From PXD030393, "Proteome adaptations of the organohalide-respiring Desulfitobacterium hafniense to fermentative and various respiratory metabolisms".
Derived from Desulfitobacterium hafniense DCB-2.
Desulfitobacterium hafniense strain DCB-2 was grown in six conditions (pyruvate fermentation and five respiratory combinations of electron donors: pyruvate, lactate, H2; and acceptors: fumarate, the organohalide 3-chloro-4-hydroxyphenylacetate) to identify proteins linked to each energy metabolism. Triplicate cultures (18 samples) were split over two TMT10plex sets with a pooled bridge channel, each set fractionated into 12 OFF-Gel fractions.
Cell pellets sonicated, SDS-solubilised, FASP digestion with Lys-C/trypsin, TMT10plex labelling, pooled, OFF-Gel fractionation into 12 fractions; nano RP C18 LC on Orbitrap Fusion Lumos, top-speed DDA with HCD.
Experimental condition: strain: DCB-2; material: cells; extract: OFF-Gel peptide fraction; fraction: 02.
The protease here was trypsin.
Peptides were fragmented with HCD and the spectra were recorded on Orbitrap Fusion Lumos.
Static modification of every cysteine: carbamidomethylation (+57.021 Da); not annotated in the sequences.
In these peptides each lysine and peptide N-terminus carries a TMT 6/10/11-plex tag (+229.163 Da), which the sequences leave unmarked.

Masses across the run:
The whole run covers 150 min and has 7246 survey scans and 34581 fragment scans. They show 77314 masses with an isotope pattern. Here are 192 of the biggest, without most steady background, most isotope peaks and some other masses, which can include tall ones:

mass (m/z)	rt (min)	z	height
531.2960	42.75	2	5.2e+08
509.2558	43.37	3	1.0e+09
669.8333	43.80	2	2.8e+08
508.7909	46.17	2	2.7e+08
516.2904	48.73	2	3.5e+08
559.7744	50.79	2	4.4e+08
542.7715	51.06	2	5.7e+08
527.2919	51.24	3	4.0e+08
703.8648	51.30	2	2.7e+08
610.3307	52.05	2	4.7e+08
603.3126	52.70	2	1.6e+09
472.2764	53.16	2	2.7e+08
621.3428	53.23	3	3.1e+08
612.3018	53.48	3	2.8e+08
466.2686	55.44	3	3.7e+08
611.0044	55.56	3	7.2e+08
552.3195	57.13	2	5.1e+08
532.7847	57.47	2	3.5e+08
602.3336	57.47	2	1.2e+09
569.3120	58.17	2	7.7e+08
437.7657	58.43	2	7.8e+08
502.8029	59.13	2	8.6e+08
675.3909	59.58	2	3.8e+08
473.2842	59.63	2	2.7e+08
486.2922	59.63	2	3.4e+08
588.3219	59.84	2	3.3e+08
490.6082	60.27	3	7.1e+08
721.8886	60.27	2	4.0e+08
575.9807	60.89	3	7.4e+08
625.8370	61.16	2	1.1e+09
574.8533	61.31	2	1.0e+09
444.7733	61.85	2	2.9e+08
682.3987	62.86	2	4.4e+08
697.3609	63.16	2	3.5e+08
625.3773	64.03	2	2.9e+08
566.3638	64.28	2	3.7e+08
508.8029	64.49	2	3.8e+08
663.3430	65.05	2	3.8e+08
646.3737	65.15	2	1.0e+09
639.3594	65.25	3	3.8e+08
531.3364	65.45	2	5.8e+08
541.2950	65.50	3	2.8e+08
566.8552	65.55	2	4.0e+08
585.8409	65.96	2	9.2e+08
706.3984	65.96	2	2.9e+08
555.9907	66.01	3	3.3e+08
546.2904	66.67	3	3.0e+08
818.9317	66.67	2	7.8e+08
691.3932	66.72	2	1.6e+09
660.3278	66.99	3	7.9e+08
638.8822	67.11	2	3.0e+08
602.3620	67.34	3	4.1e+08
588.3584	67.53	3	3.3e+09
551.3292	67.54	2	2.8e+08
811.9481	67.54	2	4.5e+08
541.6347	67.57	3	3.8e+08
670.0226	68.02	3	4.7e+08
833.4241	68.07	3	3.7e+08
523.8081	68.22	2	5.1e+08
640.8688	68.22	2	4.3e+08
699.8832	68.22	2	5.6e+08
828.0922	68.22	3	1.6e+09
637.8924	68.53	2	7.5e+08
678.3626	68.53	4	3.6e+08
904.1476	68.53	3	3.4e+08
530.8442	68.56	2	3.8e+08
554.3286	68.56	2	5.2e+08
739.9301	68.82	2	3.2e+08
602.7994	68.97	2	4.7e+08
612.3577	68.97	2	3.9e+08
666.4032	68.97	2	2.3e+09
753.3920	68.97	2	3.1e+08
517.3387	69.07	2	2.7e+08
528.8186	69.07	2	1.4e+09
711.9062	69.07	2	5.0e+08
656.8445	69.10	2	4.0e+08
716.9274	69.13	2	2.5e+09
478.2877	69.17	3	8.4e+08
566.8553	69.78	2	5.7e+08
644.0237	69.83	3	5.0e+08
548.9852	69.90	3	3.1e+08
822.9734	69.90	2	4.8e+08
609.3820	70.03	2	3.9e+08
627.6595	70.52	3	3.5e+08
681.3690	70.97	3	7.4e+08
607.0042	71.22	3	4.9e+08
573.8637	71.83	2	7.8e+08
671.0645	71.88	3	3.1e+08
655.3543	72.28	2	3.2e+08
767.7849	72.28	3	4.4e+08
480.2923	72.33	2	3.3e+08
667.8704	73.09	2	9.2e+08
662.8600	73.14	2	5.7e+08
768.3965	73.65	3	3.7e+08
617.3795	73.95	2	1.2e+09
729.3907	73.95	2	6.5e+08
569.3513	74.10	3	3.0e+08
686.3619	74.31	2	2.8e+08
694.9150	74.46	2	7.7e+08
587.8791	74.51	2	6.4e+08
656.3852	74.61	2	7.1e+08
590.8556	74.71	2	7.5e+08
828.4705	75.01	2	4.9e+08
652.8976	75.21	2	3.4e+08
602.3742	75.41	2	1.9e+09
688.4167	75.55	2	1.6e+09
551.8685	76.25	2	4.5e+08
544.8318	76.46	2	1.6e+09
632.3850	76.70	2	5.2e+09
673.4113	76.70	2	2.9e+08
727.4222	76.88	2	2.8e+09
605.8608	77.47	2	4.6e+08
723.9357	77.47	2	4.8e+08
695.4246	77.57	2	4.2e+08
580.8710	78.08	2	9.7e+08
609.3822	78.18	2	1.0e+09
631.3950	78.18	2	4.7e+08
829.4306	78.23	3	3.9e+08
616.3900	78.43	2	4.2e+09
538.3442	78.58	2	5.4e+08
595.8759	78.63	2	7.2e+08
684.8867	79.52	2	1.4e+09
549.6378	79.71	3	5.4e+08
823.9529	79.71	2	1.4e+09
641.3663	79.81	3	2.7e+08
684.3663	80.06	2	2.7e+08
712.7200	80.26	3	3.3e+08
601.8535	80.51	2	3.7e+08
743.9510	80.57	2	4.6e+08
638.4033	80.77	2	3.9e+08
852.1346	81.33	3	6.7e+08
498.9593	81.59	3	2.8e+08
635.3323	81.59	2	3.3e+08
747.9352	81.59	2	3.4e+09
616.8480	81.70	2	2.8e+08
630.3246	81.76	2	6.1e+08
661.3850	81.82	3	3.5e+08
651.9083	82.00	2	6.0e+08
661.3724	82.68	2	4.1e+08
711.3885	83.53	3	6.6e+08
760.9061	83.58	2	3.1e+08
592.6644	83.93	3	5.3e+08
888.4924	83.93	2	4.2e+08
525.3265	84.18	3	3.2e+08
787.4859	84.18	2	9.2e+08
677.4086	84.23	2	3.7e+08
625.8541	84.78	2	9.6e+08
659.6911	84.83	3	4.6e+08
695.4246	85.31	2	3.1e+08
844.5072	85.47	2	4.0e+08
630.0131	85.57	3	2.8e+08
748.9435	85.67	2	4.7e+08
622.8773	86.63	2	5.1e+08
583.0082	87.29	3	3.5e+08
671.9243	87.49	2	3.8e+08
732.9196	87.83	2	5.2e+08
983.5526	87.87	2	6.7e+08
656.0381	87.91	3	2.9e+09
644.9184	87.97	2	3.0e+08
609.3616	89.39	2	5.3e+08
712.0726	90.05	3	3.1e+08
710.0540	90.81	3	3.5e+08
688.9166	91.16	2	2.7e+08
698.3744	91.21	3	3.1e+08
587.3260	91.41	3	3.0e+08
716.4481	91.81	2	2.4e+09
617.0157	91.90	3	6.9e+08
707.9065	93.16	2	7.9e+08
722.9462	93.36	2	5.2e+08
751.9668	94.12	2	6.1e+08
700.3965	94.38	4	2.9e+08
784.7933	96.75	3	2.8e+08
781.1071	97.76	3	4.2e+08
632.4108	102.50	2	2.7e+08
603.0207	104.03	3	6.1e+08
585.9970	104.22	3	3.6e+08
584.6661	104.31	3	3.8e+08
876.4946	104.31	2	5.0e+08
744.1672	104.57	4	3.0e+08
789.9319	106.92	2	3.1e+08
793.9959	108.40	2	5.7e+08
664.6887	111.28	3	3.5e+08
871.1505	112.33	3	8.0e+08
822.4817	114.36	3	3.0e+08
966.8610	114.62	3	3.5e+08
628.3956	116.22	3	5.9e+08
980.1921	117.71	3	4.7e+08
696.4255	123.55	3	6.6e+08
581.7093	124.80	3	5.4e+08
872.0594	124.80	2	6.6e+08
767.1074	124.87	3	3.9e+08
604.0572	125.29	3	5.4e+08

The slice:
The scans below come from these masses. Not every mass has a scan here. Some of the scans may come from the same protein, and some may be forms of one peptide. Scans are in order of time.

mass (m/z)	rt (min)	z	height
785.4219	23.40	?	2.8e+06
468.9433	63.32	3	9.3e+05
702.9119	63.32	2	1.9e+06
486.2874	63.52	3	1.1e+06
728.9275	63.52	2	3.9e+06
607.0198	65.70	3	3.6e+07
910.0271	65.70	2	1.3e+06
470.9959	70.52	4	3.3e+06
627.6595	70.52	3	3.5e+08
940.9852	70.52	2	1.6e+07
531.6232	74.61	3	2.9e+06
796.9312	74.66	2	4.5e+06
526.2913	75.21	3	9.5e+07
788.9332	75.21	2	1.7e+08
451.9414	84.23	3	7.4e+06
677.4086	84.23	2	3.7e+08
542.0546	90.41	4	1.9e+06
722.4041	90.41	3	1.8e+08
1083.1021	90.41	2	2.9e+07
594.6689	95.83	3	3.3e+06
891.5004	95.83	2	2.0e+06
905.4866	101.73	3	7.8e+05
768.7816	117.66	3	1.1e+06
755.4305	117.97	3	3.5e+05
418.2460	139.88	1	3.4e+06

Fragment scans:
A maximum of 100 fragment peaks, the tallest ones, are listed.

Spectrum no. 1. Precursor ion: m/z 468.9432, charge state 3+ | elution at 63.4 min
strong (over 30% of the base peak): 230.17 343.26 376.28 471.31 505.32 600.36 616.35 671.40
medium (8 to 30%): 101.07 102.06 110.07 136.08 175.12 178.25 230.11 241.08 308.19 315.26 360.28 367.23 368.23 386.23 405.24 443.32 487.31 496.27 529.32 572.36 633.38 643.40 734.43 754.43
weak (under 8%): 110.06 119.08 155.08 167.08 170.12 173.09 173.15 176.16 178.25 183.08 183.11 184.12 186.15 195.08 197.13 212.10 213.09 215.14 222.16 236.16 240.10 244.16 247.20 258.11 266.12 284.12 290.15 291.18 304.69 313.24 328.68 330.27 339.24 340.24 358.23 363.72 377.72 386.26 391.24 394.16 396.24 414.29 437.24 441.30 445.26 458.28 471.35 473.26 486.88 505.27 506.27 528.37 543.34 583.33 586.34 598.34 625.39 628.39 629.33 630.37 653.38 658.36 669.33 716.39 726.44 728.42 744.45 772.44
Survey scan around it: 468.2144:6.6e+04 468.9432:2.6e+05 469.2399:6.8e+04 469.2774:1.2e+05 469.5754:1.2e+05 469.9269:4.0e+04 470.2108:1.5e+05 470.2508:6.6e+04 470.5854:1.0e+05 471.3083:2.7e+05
ID: LQEATQEK
Match probability: 99%
Peak annotations:
imm. Q 101.07
imm. E 102.06
int AT-18 155.08
int AT 173.09
int TQ-18 212.10
int TQ 230.11
intact tag 230.17
int QE-18 240.10
y2-18^2 244.16
int QE 258.11
y3-18^2 308.19
a1 315.26
b1 343.26
y1 376.28
a2 443.32
b2 471.31
y2-18 487.31
y2 505.32
a3 572.36
b3-17 583.33
b3 600.36
y3-17 616.35
y3 633.38
a4 643.40
b4-18 653.38
b4 671.40
y4 734.43
a5 744.45
b5-18 754.43
b5 772.44

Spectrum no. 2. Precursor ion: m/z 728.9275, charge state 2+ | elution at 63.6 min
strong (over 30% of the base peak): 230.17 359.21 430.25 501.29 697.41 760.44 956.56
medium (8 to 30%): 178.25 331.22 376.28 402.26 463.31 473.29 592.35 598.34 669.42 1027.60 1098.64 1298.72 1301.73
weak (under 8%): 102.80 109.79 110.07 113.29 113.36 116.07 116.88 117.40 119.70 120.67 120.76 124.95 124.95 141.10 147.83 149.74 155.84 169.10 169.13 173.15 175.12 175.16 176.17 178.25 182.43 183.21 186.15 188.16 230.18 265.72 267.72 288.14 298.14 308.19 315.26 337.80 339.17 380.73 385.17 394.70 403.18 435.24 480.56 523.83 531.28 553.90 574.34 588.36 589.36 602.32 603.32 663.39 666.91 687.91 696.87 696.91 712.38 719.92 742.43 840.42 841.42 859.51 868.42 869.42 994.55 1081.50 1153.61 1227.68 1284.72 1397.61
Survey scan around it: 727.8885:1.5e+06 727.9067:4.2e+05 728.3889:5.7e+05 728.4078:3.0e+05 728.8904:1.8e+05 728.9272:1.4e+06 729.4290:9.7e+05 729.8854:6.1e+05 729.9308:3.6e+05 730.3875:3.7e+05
ID: EAAPVPAESK
Match probability: 99%
Peak annotations:
int AP-28 141.10
int AP 169.10
intact tag 230.17
int PAE 298.14
a1 331.22
b1 359.21
y1 376.28
y5^2 380.73
int PAES 385.17
a2 402.26
b2 430.25
y2 463.31
a3 473.29
b3 501.29
y3-18 574.34
y3 592.35
b4 598.34
y4 663.39
a5 669.42
b5 697.41
parent-18^2 719.92
y5-18 742.43
y5 760.44
y6 859.51
y7 956.56
b8 994.55
y8 1027.60
y9 1098.64

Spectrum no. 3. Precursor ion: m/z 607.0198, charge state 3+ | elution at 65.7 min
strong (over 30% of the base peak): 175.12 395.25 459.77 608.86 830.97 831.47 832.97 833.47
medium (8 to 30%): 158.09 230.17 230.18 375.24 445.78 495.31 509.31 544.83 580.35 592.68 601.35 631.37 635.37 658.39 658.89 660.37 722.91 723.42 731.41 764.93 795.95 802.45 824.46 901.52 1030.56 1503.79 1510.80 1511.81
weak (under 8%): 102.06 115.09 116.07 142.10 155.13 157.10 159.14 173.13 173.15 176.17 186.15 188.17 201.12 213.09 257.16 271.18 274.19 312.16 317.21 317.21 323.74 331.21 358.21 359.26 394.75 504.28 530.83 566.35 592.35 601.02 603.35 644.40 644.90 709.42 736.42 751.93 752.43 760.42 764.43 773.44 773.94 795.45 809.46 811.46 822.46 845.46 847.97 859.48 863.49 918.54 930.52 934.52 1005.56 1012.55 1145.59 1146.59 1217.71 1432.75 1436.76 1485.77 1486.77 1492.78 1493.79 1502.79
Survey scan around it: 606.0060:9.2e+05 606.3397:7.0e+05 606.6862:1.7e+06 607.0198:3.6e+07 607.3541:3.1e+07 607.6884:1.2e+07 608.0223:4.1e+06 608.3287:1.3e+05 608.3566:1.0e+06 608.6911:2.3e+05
ID: SKDEVAAGVETVR
Match probability: 99%
Peak annotations:
imm. E 102.06
int GV 157.10
y1-17 158.09
int TV-28 173.13
y1 175.12
int TV 201.12
intact tag 230.17
y2-17 257.16
y2 274.19
b1 317.21
y3-17 358.21
y3 375.24
b3^2 395.25
b4^2 459.77
y4 504.28
b5^2 509.31
b6^2 544.83
b7^2 580.35
parent-18^3 601.02
parent-17^3 601.35
y5 603.35
b8^2 608.86
b9^2 658.39
b9^2 M+1 658.89
y6 660.37
b10^2 722.91
y7 731.41
y12^2 751.93
y12^2 M+1 752.43
b11-18^2 764.43
b11-17^2 764.93
b11^2 773.44
y8 802.45
y9 901.52
b4 918.54
y10-18 1012.55
y10 1030.56
y11 1145.59
y11 M+1 1146.59

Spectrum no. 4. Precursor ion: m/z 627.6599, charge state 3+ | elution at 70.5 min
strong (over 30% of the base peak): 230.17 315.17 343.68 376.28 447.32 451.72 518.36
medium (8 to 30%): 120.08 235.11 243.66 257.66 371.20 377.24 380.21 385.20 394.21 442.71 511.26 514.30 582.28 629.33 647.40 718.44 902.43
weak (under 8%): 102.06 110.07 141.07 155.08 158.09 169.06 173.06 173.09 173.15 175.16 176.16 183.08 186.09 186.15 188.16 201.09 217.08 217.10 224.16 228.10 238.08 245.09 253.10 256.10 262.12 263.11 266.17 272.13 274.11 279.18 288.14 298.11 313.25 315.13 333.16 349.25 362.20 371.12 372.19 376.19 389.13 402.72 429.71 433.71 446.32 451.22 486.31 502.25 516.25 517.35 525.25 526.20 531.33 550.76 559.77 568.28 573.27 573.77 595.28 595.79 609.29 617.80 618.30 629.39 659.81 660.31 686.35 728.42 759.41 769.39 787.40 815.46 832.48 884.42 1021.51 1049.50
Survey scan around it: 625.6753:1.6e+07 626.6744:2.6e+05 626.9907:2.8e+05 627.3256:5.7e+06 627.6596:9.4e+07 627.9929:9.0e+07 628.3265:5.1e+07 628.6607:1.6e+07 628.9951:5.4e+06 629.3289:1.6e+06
ID: FHDGTDFNAEAAK
Match probability: 99%
Peak annotations:
imm. E 102.06
imm. H 110.07
imm. F 120.08
int NA-28 158.09
int DG 173.06
int AE-28 173.09
int AE-18 183.08
int NA 186.09
int AE 201.09
int TD 217.08
y2^2 224.16
intact tag 230.17
int DF-28 235.11
int HD 253.10
int DGT-18 256.10
b2^2 257.66
int FN 262.12
int DF 263.11
int AEA 272.13
int DGT 274.11
int NAE 315.13
b3^2 315.17
int FNA 333.16
b4^2 343.68
a1 349.25
y1 376.28
b1 377.24
b5-18^2 385.20
int DGTD 389.13
b5^2 394.21
b6-18^2 442.71
y2 447.32
b6^2 451.72
a2 486.31
y12^3 502.25
b2 514.30
b7-18^2 516.25
y3 518.36
b7^2 525.25
b8-18^2 573.27
b8-17^2 573.77
b8^2 582.28
b9-17^2 609.29
b9^2 617.80
b9^2 M+1 618.30
b3 629.33
y4-18 629.39
y4 647.40
b4 686.35
y5 718.44
a5 759.41
b5-18 769.39
b5 787.40
y6-17 815.46
y6 832.48
b6-18 884.42
b6 902.43
a7 1021.51
b7 1049.50

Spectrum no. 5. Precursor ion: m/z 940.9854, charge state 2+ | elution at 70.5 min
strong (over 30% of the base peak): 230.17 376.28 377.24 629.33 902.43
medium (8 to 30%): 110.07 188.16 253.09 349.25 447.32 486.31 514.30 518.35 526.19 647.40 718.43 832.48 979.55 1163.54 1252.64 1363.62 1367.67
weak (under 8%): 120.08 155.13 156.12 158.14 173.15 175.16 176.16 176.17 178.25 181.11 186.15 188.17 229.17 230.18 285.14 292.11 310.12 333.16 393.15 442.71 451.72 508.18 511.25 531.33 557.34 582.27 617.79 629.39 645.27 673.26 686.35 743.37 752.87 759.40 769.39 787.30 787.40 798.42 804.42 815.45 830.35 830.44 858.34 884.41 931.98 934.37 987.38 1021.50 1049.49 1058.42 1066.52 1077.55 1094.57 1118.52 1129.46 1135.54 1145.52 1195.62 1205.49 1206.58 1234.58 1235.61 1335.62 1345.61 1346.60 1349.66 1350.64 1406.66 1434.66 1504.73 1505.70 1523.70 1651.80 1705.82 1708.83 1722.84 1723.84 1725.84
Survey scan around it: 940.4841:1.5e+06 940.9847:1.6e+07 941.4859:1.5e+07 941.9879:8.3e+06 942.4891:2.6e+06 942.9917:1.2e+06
The same neutral mass as scan 4, in a different charge state and at about the same time. Shared peaks include scan 4's b8^2, b9^2, y1, y2, y3, y4, y5 and y6.
ID: FHDGTDFNAEAAK
Match probability: 99%
Peak annotations:
imm. H 110.07
imm. F 120.08
intact tag 230.17
int HD 253.09
int HDG 310.12
int FNA 333.16
a1 349.25
y1 376.28
b1 377.24
b6-18^2 442.71
y2 447.32
b6^2 451.72
a2 486.31
b2 514.30
y3 518.35
b8^2 582.27
b9^2 617.79
b3 629.33
y4-18 629.39
y4 647.40
b4 686.35
y5 718.43
y12^2 752.87
a5 759.40
b5-18 769.39
b5 787.40
y6-17 815.45
y6 832.48
b6-18 884.41
b6 902.43
parent-18^2 931.98
y7 979.55
a7 1021.50
b7 1049.49
y8-17 1077.55
y8 1094.57
a8 1135.54
b8-18 1145.52
b8 1163.54
y9 1195.62
a9 1206.58
b9 1234.58
y10-17 1235.61
y10 1252.64
a10 1335.62
b10-18 1345.61
b10-17 1346.60
y11-18 1349.66
y11-17 1350.64
b10 1363.62
y11 1367.67
a11 1406.66
b11 1434.66
y12 1504.73
b12 1505.70

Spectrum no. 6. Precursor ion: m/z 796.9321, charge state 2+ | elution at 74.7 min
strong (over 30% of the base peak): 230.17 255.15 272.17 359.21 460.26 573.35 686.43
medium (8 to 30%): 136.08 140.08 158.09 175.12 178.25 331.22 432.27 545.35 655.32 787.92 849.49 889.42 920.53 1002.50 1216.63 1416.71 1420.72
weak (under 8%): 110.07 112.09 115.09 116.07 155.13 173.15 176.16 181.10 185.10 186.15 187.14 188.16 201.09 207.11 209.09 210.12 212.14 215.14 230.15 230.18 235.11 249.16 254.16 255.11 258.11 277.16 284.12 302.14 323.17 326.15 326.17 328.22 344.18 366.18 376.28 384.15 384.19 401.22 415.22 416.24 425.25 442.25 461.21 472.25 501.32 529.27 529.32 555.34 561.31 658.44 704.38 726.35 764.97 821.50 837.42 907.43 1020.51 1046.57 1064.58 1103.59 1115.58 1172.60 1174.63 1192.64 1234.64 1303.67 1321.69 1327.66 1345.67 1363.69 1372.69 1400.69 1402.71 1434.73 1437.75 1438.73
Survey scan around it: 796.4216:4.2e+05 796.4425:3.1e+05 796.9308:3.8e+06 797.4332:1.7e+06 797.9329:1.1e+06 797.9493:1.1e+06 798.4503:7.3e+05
ID: unknown

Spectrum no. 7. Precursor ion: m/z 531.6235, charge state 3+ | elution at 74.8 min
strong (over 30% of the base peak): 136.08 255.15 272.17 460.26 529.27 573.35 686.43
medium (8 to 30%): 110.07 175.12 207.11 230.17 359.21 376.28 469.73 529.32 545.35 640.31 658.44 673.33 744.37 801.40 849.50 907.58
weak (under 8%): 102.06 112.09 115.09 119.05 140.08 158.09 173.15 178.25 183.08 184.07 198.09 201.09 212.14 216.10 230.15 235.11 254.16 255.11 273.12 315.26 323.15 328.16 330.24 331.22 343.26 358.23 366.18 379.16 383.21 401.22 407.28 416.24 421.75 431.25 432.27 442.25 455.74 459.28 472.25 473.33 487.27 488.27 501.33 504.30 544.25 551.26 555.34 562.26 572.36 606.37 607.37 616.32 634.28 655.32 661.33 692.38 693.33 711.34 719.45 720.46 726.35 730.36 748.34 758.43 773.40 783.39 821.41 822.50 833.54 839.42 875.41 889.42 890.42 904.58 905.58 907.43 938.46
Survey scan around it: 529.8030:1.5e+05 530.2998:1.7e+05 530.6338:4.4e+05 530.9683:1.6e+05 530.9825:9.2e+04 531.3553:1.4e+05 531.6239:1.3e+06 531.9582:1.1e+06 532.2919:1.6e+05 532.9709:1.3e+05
ID: no confident match

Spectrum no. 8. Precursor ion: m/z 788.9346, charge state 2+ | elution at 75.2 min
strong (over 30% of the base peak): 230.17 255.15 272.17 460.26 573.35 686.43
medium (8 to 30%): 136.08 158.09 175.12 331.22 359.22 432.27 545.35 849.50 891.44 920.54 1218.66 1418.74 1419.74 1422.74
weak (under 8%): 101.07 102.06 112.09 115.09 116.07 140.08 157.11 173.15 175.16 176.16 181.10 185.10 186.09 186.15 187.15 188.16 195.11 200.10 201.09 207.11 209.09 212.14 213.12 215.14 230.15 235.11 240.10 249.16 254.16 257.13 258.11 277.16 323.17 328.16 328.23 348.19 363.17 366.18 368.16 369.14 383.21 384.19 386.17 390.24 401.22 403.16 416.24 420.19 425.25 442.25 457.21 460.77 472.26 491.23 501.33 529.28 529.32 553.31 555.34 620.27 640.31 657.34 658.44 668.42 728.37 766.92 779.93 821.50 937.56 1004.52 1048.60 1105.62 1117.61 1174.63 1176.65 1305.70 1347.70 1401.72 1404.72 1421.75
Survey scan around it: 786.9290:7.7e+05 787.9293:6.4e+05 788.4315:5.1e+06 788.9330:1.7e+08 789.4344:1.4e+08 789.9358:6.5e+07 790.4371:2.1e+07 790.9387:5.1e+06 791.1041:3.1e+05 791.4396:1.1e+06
ID: ETLIYAQGAEPR
Match probability: 99%
Peak annotations:
imm. Q 101.07
imm. E 102.06
imm. R-17 112.09
imm. Y 136.08
y1-18 157.11
y1-17 158.09
y1 175.12
int QG 186.09
int TL-28 187.15
int AQ 200.10
int AE 201.09
int YA-28 207.11
int TL 215.14
intact tag 230.17
int YA 235.11
int GAE-18 240.10
int IY-28 249.16
y2-18 254.16
y2-17 255.15
int AQG 257.13
int GAE 258.11
y2 272.17
int IY 277.16
int AQGA 328.16
int TLI 328.23
a1 331.22
int IYA 348.19
b1 359.22
int YAQ 363.17
y3-18 383.21
y3-17 384.19
int QGAE 386.17
int LIY 390.24
y3 401.22
int YAQG 420.19
a2 432.27
b2-18 442.25
b2 460.26
y4 472.26
y5 529.28
a3 545.35
b3-18 555.34
b3 573.35
y6-17 640.31
y6 657.34
a4 658.44
b4-18 668.42
b4 686.43
y7 728.37
parent-18^2 779.93
a5 821.50
b5 849.50
y8 891.44
b6 920.54
y9 1004.52
b7 1048.60
b8 1105.62
y10 1117.61
b9 1176.65
y11 1218.66
b10 1305.70

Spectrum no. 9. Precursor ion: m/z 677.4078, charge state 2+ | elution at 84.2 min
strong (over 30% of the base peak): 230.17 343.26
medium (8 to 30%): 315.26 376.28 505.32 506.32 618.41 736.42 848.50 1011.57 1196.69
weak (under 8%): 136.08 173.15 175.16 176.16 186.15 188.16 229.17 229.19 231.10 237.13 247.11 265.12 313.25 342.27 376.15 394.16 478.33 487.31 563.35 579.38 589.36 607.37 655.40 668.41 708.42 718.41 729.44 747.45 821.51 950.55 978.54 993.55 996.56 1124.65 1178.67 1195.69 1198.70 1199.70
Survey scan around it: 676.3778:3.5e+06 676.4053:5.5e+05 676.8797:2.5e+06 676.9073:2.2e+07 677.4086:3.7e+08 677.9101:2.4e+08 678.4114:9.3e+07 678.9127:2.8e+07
ID: IYTELEK
Match probability: 99%
Peak annotations:
imm. Y 136.08
intact tag 230.17
int TE 231.10
int YT-28 237.13
int YT-18 247.11
int YT 265.12
a1 315.26
b1 343.26
int YTE-18 376.15
y1 376.28
int YTE 394.16
a2 478.33
y2-18 487.31
y2 505.32
b2 506.32
a3 579.38
b3-18 589.36
b3 607.37
y3 618.41
parent-18^2 668.41
a4 708.42
b4-18 718.41
y4-18 729.44
b4 736.42
y4 747.45
y5 848.50
a6 950.55
b6 978.54
y6-18 993.55
y6 1011.57

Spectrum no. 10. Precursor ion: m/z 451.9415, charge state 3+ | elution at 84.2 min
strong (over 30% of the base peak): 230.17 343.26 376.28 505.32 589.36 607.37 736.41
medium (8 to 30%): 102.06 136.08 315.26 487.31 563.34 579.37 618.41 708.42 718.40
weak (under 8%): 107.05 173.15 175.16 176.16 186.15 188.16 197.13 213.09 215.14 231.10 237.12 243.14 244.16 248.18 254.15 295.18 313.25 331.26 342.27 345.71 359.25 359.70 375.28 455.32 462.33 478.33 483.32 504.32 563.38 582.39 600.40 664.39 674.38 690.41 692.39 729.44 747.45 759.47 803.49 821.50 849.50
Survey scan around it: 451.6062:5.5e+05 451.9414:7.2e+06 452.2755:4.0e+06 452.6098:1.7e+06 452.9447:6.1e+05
The same neutral mass as scan 9, at another charge and at about the same time. The peaks in common include scan 9's b1, b3, b4, y1, y2, y3 and y4.
ID: IYTELEK
Match probability: 98%
Peak annotations:
imm. E 102.06
imm. Y 136.08
int TE-18 213.09
int EL-28 215.14
intact tag 230.17
int TE 231.10
int EL 243.14
y2-18^2 244.16
a1 315.26
b1 343.26
y1-17 359.25
y1 376.28
a2 478.33
y2-18 487.31
y2 505.32
a3 579.37
b3-18 589.36
y3-18 600.40
b3 607.37
y3 618.41
a4 708.42
b4-18 718.40
y4-18 729.44
b4 736.41
y4 747.45
a5 821.50
b5 849.50

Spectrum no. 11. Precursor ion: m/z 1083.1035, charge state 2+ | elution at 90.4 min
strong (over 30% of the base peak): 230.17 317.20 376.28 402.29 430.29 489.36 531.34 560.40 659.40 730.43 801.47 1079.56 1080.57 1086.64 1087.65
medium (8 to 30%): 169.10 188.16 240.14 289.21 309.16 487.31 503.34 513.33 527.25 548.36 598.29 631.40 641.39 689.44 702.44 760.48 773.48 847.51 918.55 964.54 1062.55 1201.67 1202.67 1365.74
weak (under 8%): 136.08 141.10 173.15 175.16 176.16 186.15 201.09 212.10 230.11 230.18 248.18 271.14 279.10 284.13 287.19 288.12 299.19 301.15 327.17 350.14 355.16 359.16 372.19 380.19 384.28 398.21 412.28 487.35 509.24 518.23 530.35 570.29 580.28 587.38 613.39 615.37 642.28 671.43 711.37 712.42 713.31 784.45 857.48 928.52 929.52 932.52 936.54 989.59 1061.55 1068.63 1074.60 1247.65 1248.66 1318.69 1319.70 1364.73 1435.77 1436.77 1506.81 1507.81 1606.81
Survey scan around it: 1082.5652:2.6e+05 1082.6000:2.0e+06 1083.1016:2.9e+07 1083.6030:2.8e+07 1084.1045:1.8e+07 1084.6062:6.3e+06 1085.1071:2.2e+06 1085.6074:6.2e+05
ID: SITQAAYDPAASAEALK
Match probability: 99%
Peak annotations:
imm. Y 136.08
int PA-28 141.10
int PA 169.10
int AE 201.09
int TQ-18 212.10
int TQ 230.11
intact tag 230.17
int PAA 240.14
int QAA 271.14
int YD 279.10
int DPA 284.13
int SAE 288.12
a1 289.21
int TQA 301.15
b1 317.20
int PAAS 327.17
int AYD 350.14
int DPAA 355.16
int ASAE 359.16
int TQAA 372.19
y1 376.28
int PAASA 398.21
a2 402.29
b2-18 412.28
b2 430.29
y2 489.36
a3 503.34
b3-18 513.33
int PAASAE 527.25
b3 531.34
y3 560.40
a4 631.40
b4-18 641.39
b4 659.40
y4-18 671.43
y4 689.44
a5 702.44
b5-18 712.42
b5 730.43
y5 760.48
a6 773.48
b6-17 784.45
b6 801.47
y6 847.51
y7 918.55
a7 936.54
b7 964.54
y8 989.59
b8-18 1061.55
b8-17 1062.55
y9-18 1068.63
parent-17^2 1074.60
b8 1079.56
b8 M+1 1080.57
y9 1086.64
y9 M+1 1087.65
y10 1201.67
y10 M+1 1202.67
b10 1247.65
b10 M+1 1248.66
b11 1318.69
b11 M+1 1319.70
y11 1364.73
y11 M+1 1365.74
y12 1435.77
y12 M+1 1436.77
y13 1506.81

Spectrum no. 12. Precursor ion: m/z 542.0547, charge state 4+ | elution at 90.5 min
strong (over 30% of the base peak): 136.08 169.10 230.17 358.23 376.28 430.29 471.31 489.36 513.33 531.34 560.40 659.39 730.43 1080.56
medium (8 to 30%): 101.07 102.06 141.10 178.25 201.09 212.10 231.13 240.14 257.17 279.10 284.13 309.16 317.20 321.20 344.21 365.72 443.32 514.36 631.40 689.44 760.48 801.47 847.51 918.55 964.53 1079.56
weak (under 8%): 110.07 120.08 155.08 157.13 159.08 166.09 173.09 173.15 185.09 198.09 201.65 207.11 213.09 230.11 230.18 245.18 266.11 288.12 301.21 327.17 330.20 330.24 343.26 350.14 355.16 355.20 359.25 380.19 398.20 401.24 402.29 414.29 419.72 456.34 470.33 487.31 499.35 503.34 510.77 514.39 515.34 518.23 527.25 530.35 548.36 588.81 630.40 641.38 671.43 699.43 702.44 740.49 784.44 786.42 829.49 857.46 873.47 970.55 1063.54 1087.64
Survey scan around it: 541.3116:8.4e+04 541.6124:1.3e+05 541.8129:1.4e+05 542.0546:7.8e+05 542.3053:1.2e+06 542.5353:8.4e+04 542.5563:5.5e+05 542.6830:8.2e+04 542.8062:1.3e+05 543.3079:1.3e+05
Same neutral mass as scan 11, at another charge and at about the same time. Shared peaks include that scan's b8, y1, y2, y3, y4, y5, y6 and y7.
ID: SITQAAYDPAASAEALK
Match probability: 99%
Peak annotations:
imm. Q 101.07
imm. E 102.06
imm. Y 136.08
int PA-28 141.10
int AS 159.08
int PA 169.10
int AE-28 173.09
int DP-28 185.09
int AE 201.09
int TQ-18 212.10
int DP 213.09
int TQ 230.11
intact tag 230.17
int PAA 240.14
y2^2 245.18
int YD 279.10
int DPA 284.13
int SAE 288.12
b1 317.20
int PAAS 327.17
int AYD 350.14
int DPAA 355.16
y1-17 359.25
y1 376.28
int PAASA 398.20
a2 402.29
b2 430.29
y2 489.36
a3 503.34
b3-18 513.33
int PAASAE 527.25
b3 531.34
y3 560.40
a4 631.40
b4-18 641.38
b4 659.39
y4-18 671.43
y4 689.44
a5 702.44
b5 730.43
y5 760.48
b6-17 784.44
b6 801.47
y6-18 829.49
y6 847.51
y7 918.55
b7 964.53
b8 1079.56
b8 M+1 1080.56

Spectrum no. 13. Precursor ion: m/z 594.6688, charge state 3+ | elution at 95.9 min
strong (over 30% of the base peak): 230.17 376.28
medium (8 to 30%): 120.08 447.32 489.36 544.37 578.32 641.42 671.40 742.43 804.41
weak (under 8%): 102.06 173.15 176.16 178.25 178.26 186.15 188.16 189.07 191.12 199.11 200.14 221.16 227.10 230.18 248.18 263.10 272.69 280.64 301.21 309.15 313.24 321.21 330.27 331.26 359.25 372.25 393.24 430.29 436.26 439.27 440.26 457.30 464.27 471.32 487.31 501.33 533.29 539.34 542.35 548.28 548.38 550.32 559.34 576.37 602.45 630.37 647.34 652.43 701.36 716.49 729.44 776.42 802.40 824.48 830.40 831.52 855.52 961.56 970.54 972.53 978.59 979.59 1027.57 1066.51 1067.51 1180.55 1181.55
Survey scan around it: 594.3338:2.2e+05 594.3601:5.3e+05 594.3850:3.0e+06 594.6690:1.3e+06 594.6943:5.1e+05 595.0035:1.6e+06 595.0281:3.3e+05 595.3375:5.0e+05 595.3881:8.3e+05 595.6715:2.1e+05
ID: YANPEFN[Deamidated]NLIK
Match probability: 98%
Peak annotations:
imm. E 102.06
imm. F 120.08
int PE-28 199.11
int PE 227.10
intact tag 230.17
int FN[Deamidated] 263.10
y1-17 359.25
y1 376.28
b1 393.24
b2 464.27
y2 489.36
a3 550.32
b3 578.32
y3 602.45
y4 716.49
a5 776.42
b5 804.41
y5 831.52
y6-17 961.56
y6 978.59
y6 M+1 979.59
b7 1066.51
b7 M+1 1067.51
b8 1180.55
b8 M+1 1181.55

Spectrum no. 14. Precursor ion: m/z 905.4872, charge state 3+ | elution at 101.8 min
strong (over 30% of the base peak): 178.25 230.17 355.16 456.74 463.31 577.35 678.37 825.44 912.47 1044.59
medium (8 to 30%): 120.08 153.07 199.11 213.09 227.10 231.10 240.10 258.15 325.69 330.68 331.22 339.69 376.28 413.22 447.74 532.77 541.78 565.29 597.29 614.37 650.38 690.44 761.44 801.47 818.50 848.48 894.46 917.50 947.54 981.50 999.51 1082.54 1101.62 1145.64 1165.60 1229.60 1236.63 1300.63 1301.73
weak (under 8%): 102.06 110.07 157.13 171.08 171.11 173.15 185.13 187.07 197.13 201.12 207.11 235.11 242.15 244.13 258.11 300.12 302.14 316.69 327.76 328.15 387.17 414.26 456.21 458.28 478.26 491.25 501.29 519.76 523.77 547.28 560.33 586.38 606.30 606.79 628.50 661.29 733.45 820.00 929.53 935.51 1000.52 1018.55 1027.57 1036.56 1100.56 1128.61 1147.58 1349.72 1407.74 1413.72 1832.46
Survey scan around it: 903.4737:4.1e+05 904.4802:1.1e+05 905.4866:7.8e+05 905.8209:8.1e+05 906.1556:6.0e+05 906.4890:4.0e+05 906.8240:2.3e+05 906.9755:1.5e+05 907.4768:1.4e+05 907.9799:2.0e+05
ID: TM[Oxidation]SLFSSTEALGVTPEQINSK
Match probability: 99%
Peak annotations:
imm. E 102.06
imm. F 120.08
int AL-28 157.13
int LG 171.11
int AL 185.13
int TP 199.11
int SL 201.12
int FS-28 207.11
int TE-18 213.09
int PE 227.10
intact tag 230.17
int TE 231.10
int FS 235.11
int EQ-18 240.10
int QI 242.15
int EQ 258.11
int GVT 258.15
int TEA 302.14
int TPE 328.15
b1 331.22
int PEQ 355.16
y1 376.28
b2-64 414.26
int TPEQ 456.21
y2 463.31
b2 478.26
b3-64 501.29
b3-18 547.28
y3-17 560.33
b3 565.29
y3 577.35
b4-64 614.37
a4 650.38
b4 678.37
y4 690.44
b5-64 761.44
y5-17 801.47
y5 818.50
b5 825.44
b6-64 848.48
b6-18 894.46
b6 912.47
y6-18 929.53
b7-64 935.51
y6 947.54
b7-18 981.50
b7 999.51
y7-17 1027.57
b8-64 1036.56
y7 1044.59
b8-18 1082.54
b8 1100.56
y8-17 1128.61
y8 1145.64
b9-64 1165.60
b9 1229.60
b10-64 1236.63
b10 1300.63
y10 1301.73
b11-64 1349.72
b11 1413.72

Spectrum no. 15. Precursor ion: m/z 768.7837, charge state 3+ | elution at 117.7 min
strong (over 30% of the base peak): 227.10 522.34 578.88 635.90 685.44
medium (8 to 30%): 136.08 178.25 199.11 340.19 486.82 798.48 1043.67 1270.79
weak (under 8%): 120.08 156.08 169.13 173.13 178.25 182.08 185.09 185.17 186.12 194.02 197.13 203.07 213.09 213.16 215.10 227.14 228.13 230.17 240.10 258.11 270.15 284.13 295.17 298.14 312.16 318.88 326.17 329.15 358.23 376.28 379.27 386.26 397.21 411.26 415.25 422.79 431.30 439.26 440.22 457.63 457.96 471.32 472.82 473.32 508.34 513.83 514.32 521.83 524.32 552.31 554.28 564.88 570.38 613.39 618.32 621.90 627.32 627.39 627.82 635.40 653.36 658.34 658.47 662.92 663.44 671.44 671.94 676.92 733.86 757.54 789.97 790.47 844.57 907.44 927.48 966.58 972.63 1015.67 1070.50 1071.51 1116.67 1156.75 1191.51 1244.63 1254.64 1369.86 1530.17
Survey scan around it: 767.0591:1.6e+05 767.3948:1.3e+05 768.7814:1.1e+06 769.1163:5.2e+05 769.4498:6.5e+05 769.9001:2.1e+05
ID: KAVSQAINVPELVDSLY
Match probability: 99%
Peak annotations:
imm. Y 136.08
int VP-28 169.13
y1 182.08
int LV-28 185.17
int VP 197.13
int PE-28 199.11
int DS 203.07
int LV 213.16
int VD 215.10
int PE 227.10
int IN 228.13
intact tag 230.17
y2 295.17
int VPE 326.17
int PEL 340.19
b3^2 379.27
b4^2 422.79
int VPEL 439.26
int NVPE 440.22
b5^2 486.82
b6-17^2 513.83
b6-17^2 M+1 514.32
b6^2 522.34
int PELVD 554.28
b7^2 578.88
b8-17^2 627.39
b8^2 635.90
b2 658.47
b9-17^2 676.92
b9^2 685.44
b3 757.54
b11-17^2 789.97
b11-17^2 M+1 790.47
b11^2 798.48
b4 844.57
b5 972.63
a6 1015.67
b6 1043.67
b7 1156.75
b8 1270.79
b9 1369.86

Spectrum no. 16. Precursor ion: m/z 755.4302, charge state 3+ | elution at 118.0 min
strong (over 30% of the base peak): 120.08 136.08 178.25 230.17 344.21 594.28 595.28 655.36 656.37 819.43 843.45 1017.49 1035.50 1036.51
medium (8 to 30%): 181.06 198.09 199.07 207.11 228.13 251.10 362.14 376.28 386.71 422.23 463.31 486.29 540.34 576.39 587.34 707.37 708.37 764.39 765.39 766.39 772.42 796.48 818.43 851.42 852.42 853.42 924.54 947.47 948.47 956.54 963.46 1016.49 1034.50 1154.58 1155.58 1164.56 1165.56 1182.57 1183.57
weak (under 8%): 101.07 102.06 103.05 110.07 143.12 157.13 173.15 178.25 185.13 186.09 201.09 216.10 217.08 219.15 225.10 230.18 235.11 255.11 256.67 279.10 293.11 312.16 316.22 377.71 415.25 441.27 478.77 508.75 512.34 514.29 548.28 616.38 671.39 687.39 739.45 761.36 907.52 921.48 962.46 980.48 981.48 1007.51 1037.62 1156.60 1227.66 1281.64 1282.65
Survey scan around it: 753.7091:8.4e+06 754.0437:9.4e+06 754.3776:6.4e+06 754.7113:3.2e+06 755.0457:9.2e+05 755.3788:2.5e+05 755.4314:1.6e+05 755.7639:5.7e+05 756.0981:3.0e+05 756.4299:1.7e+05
ID: NAATGQALAEAIQGYLSK
Match probability: 99%
Peak annotations:
imm. Q 101.07
imm. E 102.06
imm. Y 136.08
intact tag 230.17
a1 316.22
b1 344.21
y1 376.28
b2 415.25
y2 463.31
b3 486.29
y3 576.39
b4 587.34
y4 739.45
b6 772.42
y5 796.48
b7 843.45
y6-17 907.52
y6 924.54
b8 956.54
y7 1037.62
b11 1227.66

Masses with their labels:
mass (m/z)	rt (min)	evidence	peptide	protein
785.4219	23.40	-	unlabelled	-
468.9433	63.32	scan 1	LQEATQEK	polC
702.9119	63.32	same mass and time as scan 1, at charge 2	LQEATQEK	polC
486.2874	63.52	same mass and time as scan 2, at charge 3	EAAPVPAESK	polC
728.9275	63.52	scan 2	EAAPVPAESK	polC
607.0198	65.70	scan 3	SKDEVAAGVETVR	Methyl-accepting chemotaxis sensory transducer (B8FVW4)
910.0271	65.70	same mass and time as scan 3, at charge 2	SKDEVAAGVETVR	Methyl-accepting chemotaxis sensory transducer (B8FVW4)
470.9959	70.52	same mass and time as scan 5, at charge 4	FHDGTDFNAEAAK	4-phytase (B8G1Z7)
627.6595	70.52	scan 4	FHDGTDFNAEAAK	4-phytase (B8G1Z7)
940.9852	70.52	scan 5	FHDGTDFNAEAAK	4-phytase (B8G1Z7)
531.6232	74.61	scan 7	unlabelled	-
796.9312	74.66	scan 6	unlabelled	-
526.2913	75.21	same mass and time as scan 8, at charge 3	ETLIYAQGAEPR	4-phytase (B8G1Z7)
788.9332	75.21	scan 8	ETLIYAQGAEPR	4-phytase (B8G1Z7)
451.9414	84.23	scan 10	IYTELEK	4-phytase (B8G1Z7)
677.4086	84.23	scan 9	IYTELEK	4-phytase (B8G1Z7)
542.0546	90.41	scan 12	SITQAAYDPAASAEALK	4-phytase (B8G1Z7)
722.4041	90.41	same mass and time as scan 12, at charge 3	SITQAAYDPAASAEALK	4-phytase (B8G1Z7)
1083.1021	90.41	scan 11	SITQAAYDPAASAEALK	4-phytase (B8G1Z7)
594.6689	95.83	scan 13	YANPEFN[Deamidated]NLIK	4-phytase (B8G1Z7)
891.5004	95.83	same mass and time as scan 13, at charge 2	YANPEFN[Deamidated]NLIK	4-phytase (B8G1Z7)
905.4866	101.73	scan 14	TM[Oxidation]SLFSSTEALGVTPEQINSK	polC
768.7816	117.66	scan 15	KAVSQAINVPELVDSLY	4-phytase (B8G1Z7)
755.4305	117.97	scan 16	NAATGQALAEAIQGYLSK	4-phytase (B8G1Z7)
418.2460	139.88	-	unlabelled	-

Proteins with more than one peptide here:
- Scans 1, 2 and 14: 3 peptides of DNA polymerase III PolC-type (polC, B8FYI4). These scans cover residues 163-170, 194-203 and 1124-1144 of its 1447 residues.
- Scans 4, 5, 8, 9, 10, 11, 12, 13, 15 and 16: 7 peptides of 4-phytase (Dhaf_0453, B8G1Z7). These scans cover residues 45-56, 116-128, 307-323, 344-360, 379-396, 453-463 and 477-483 of its 526 residues.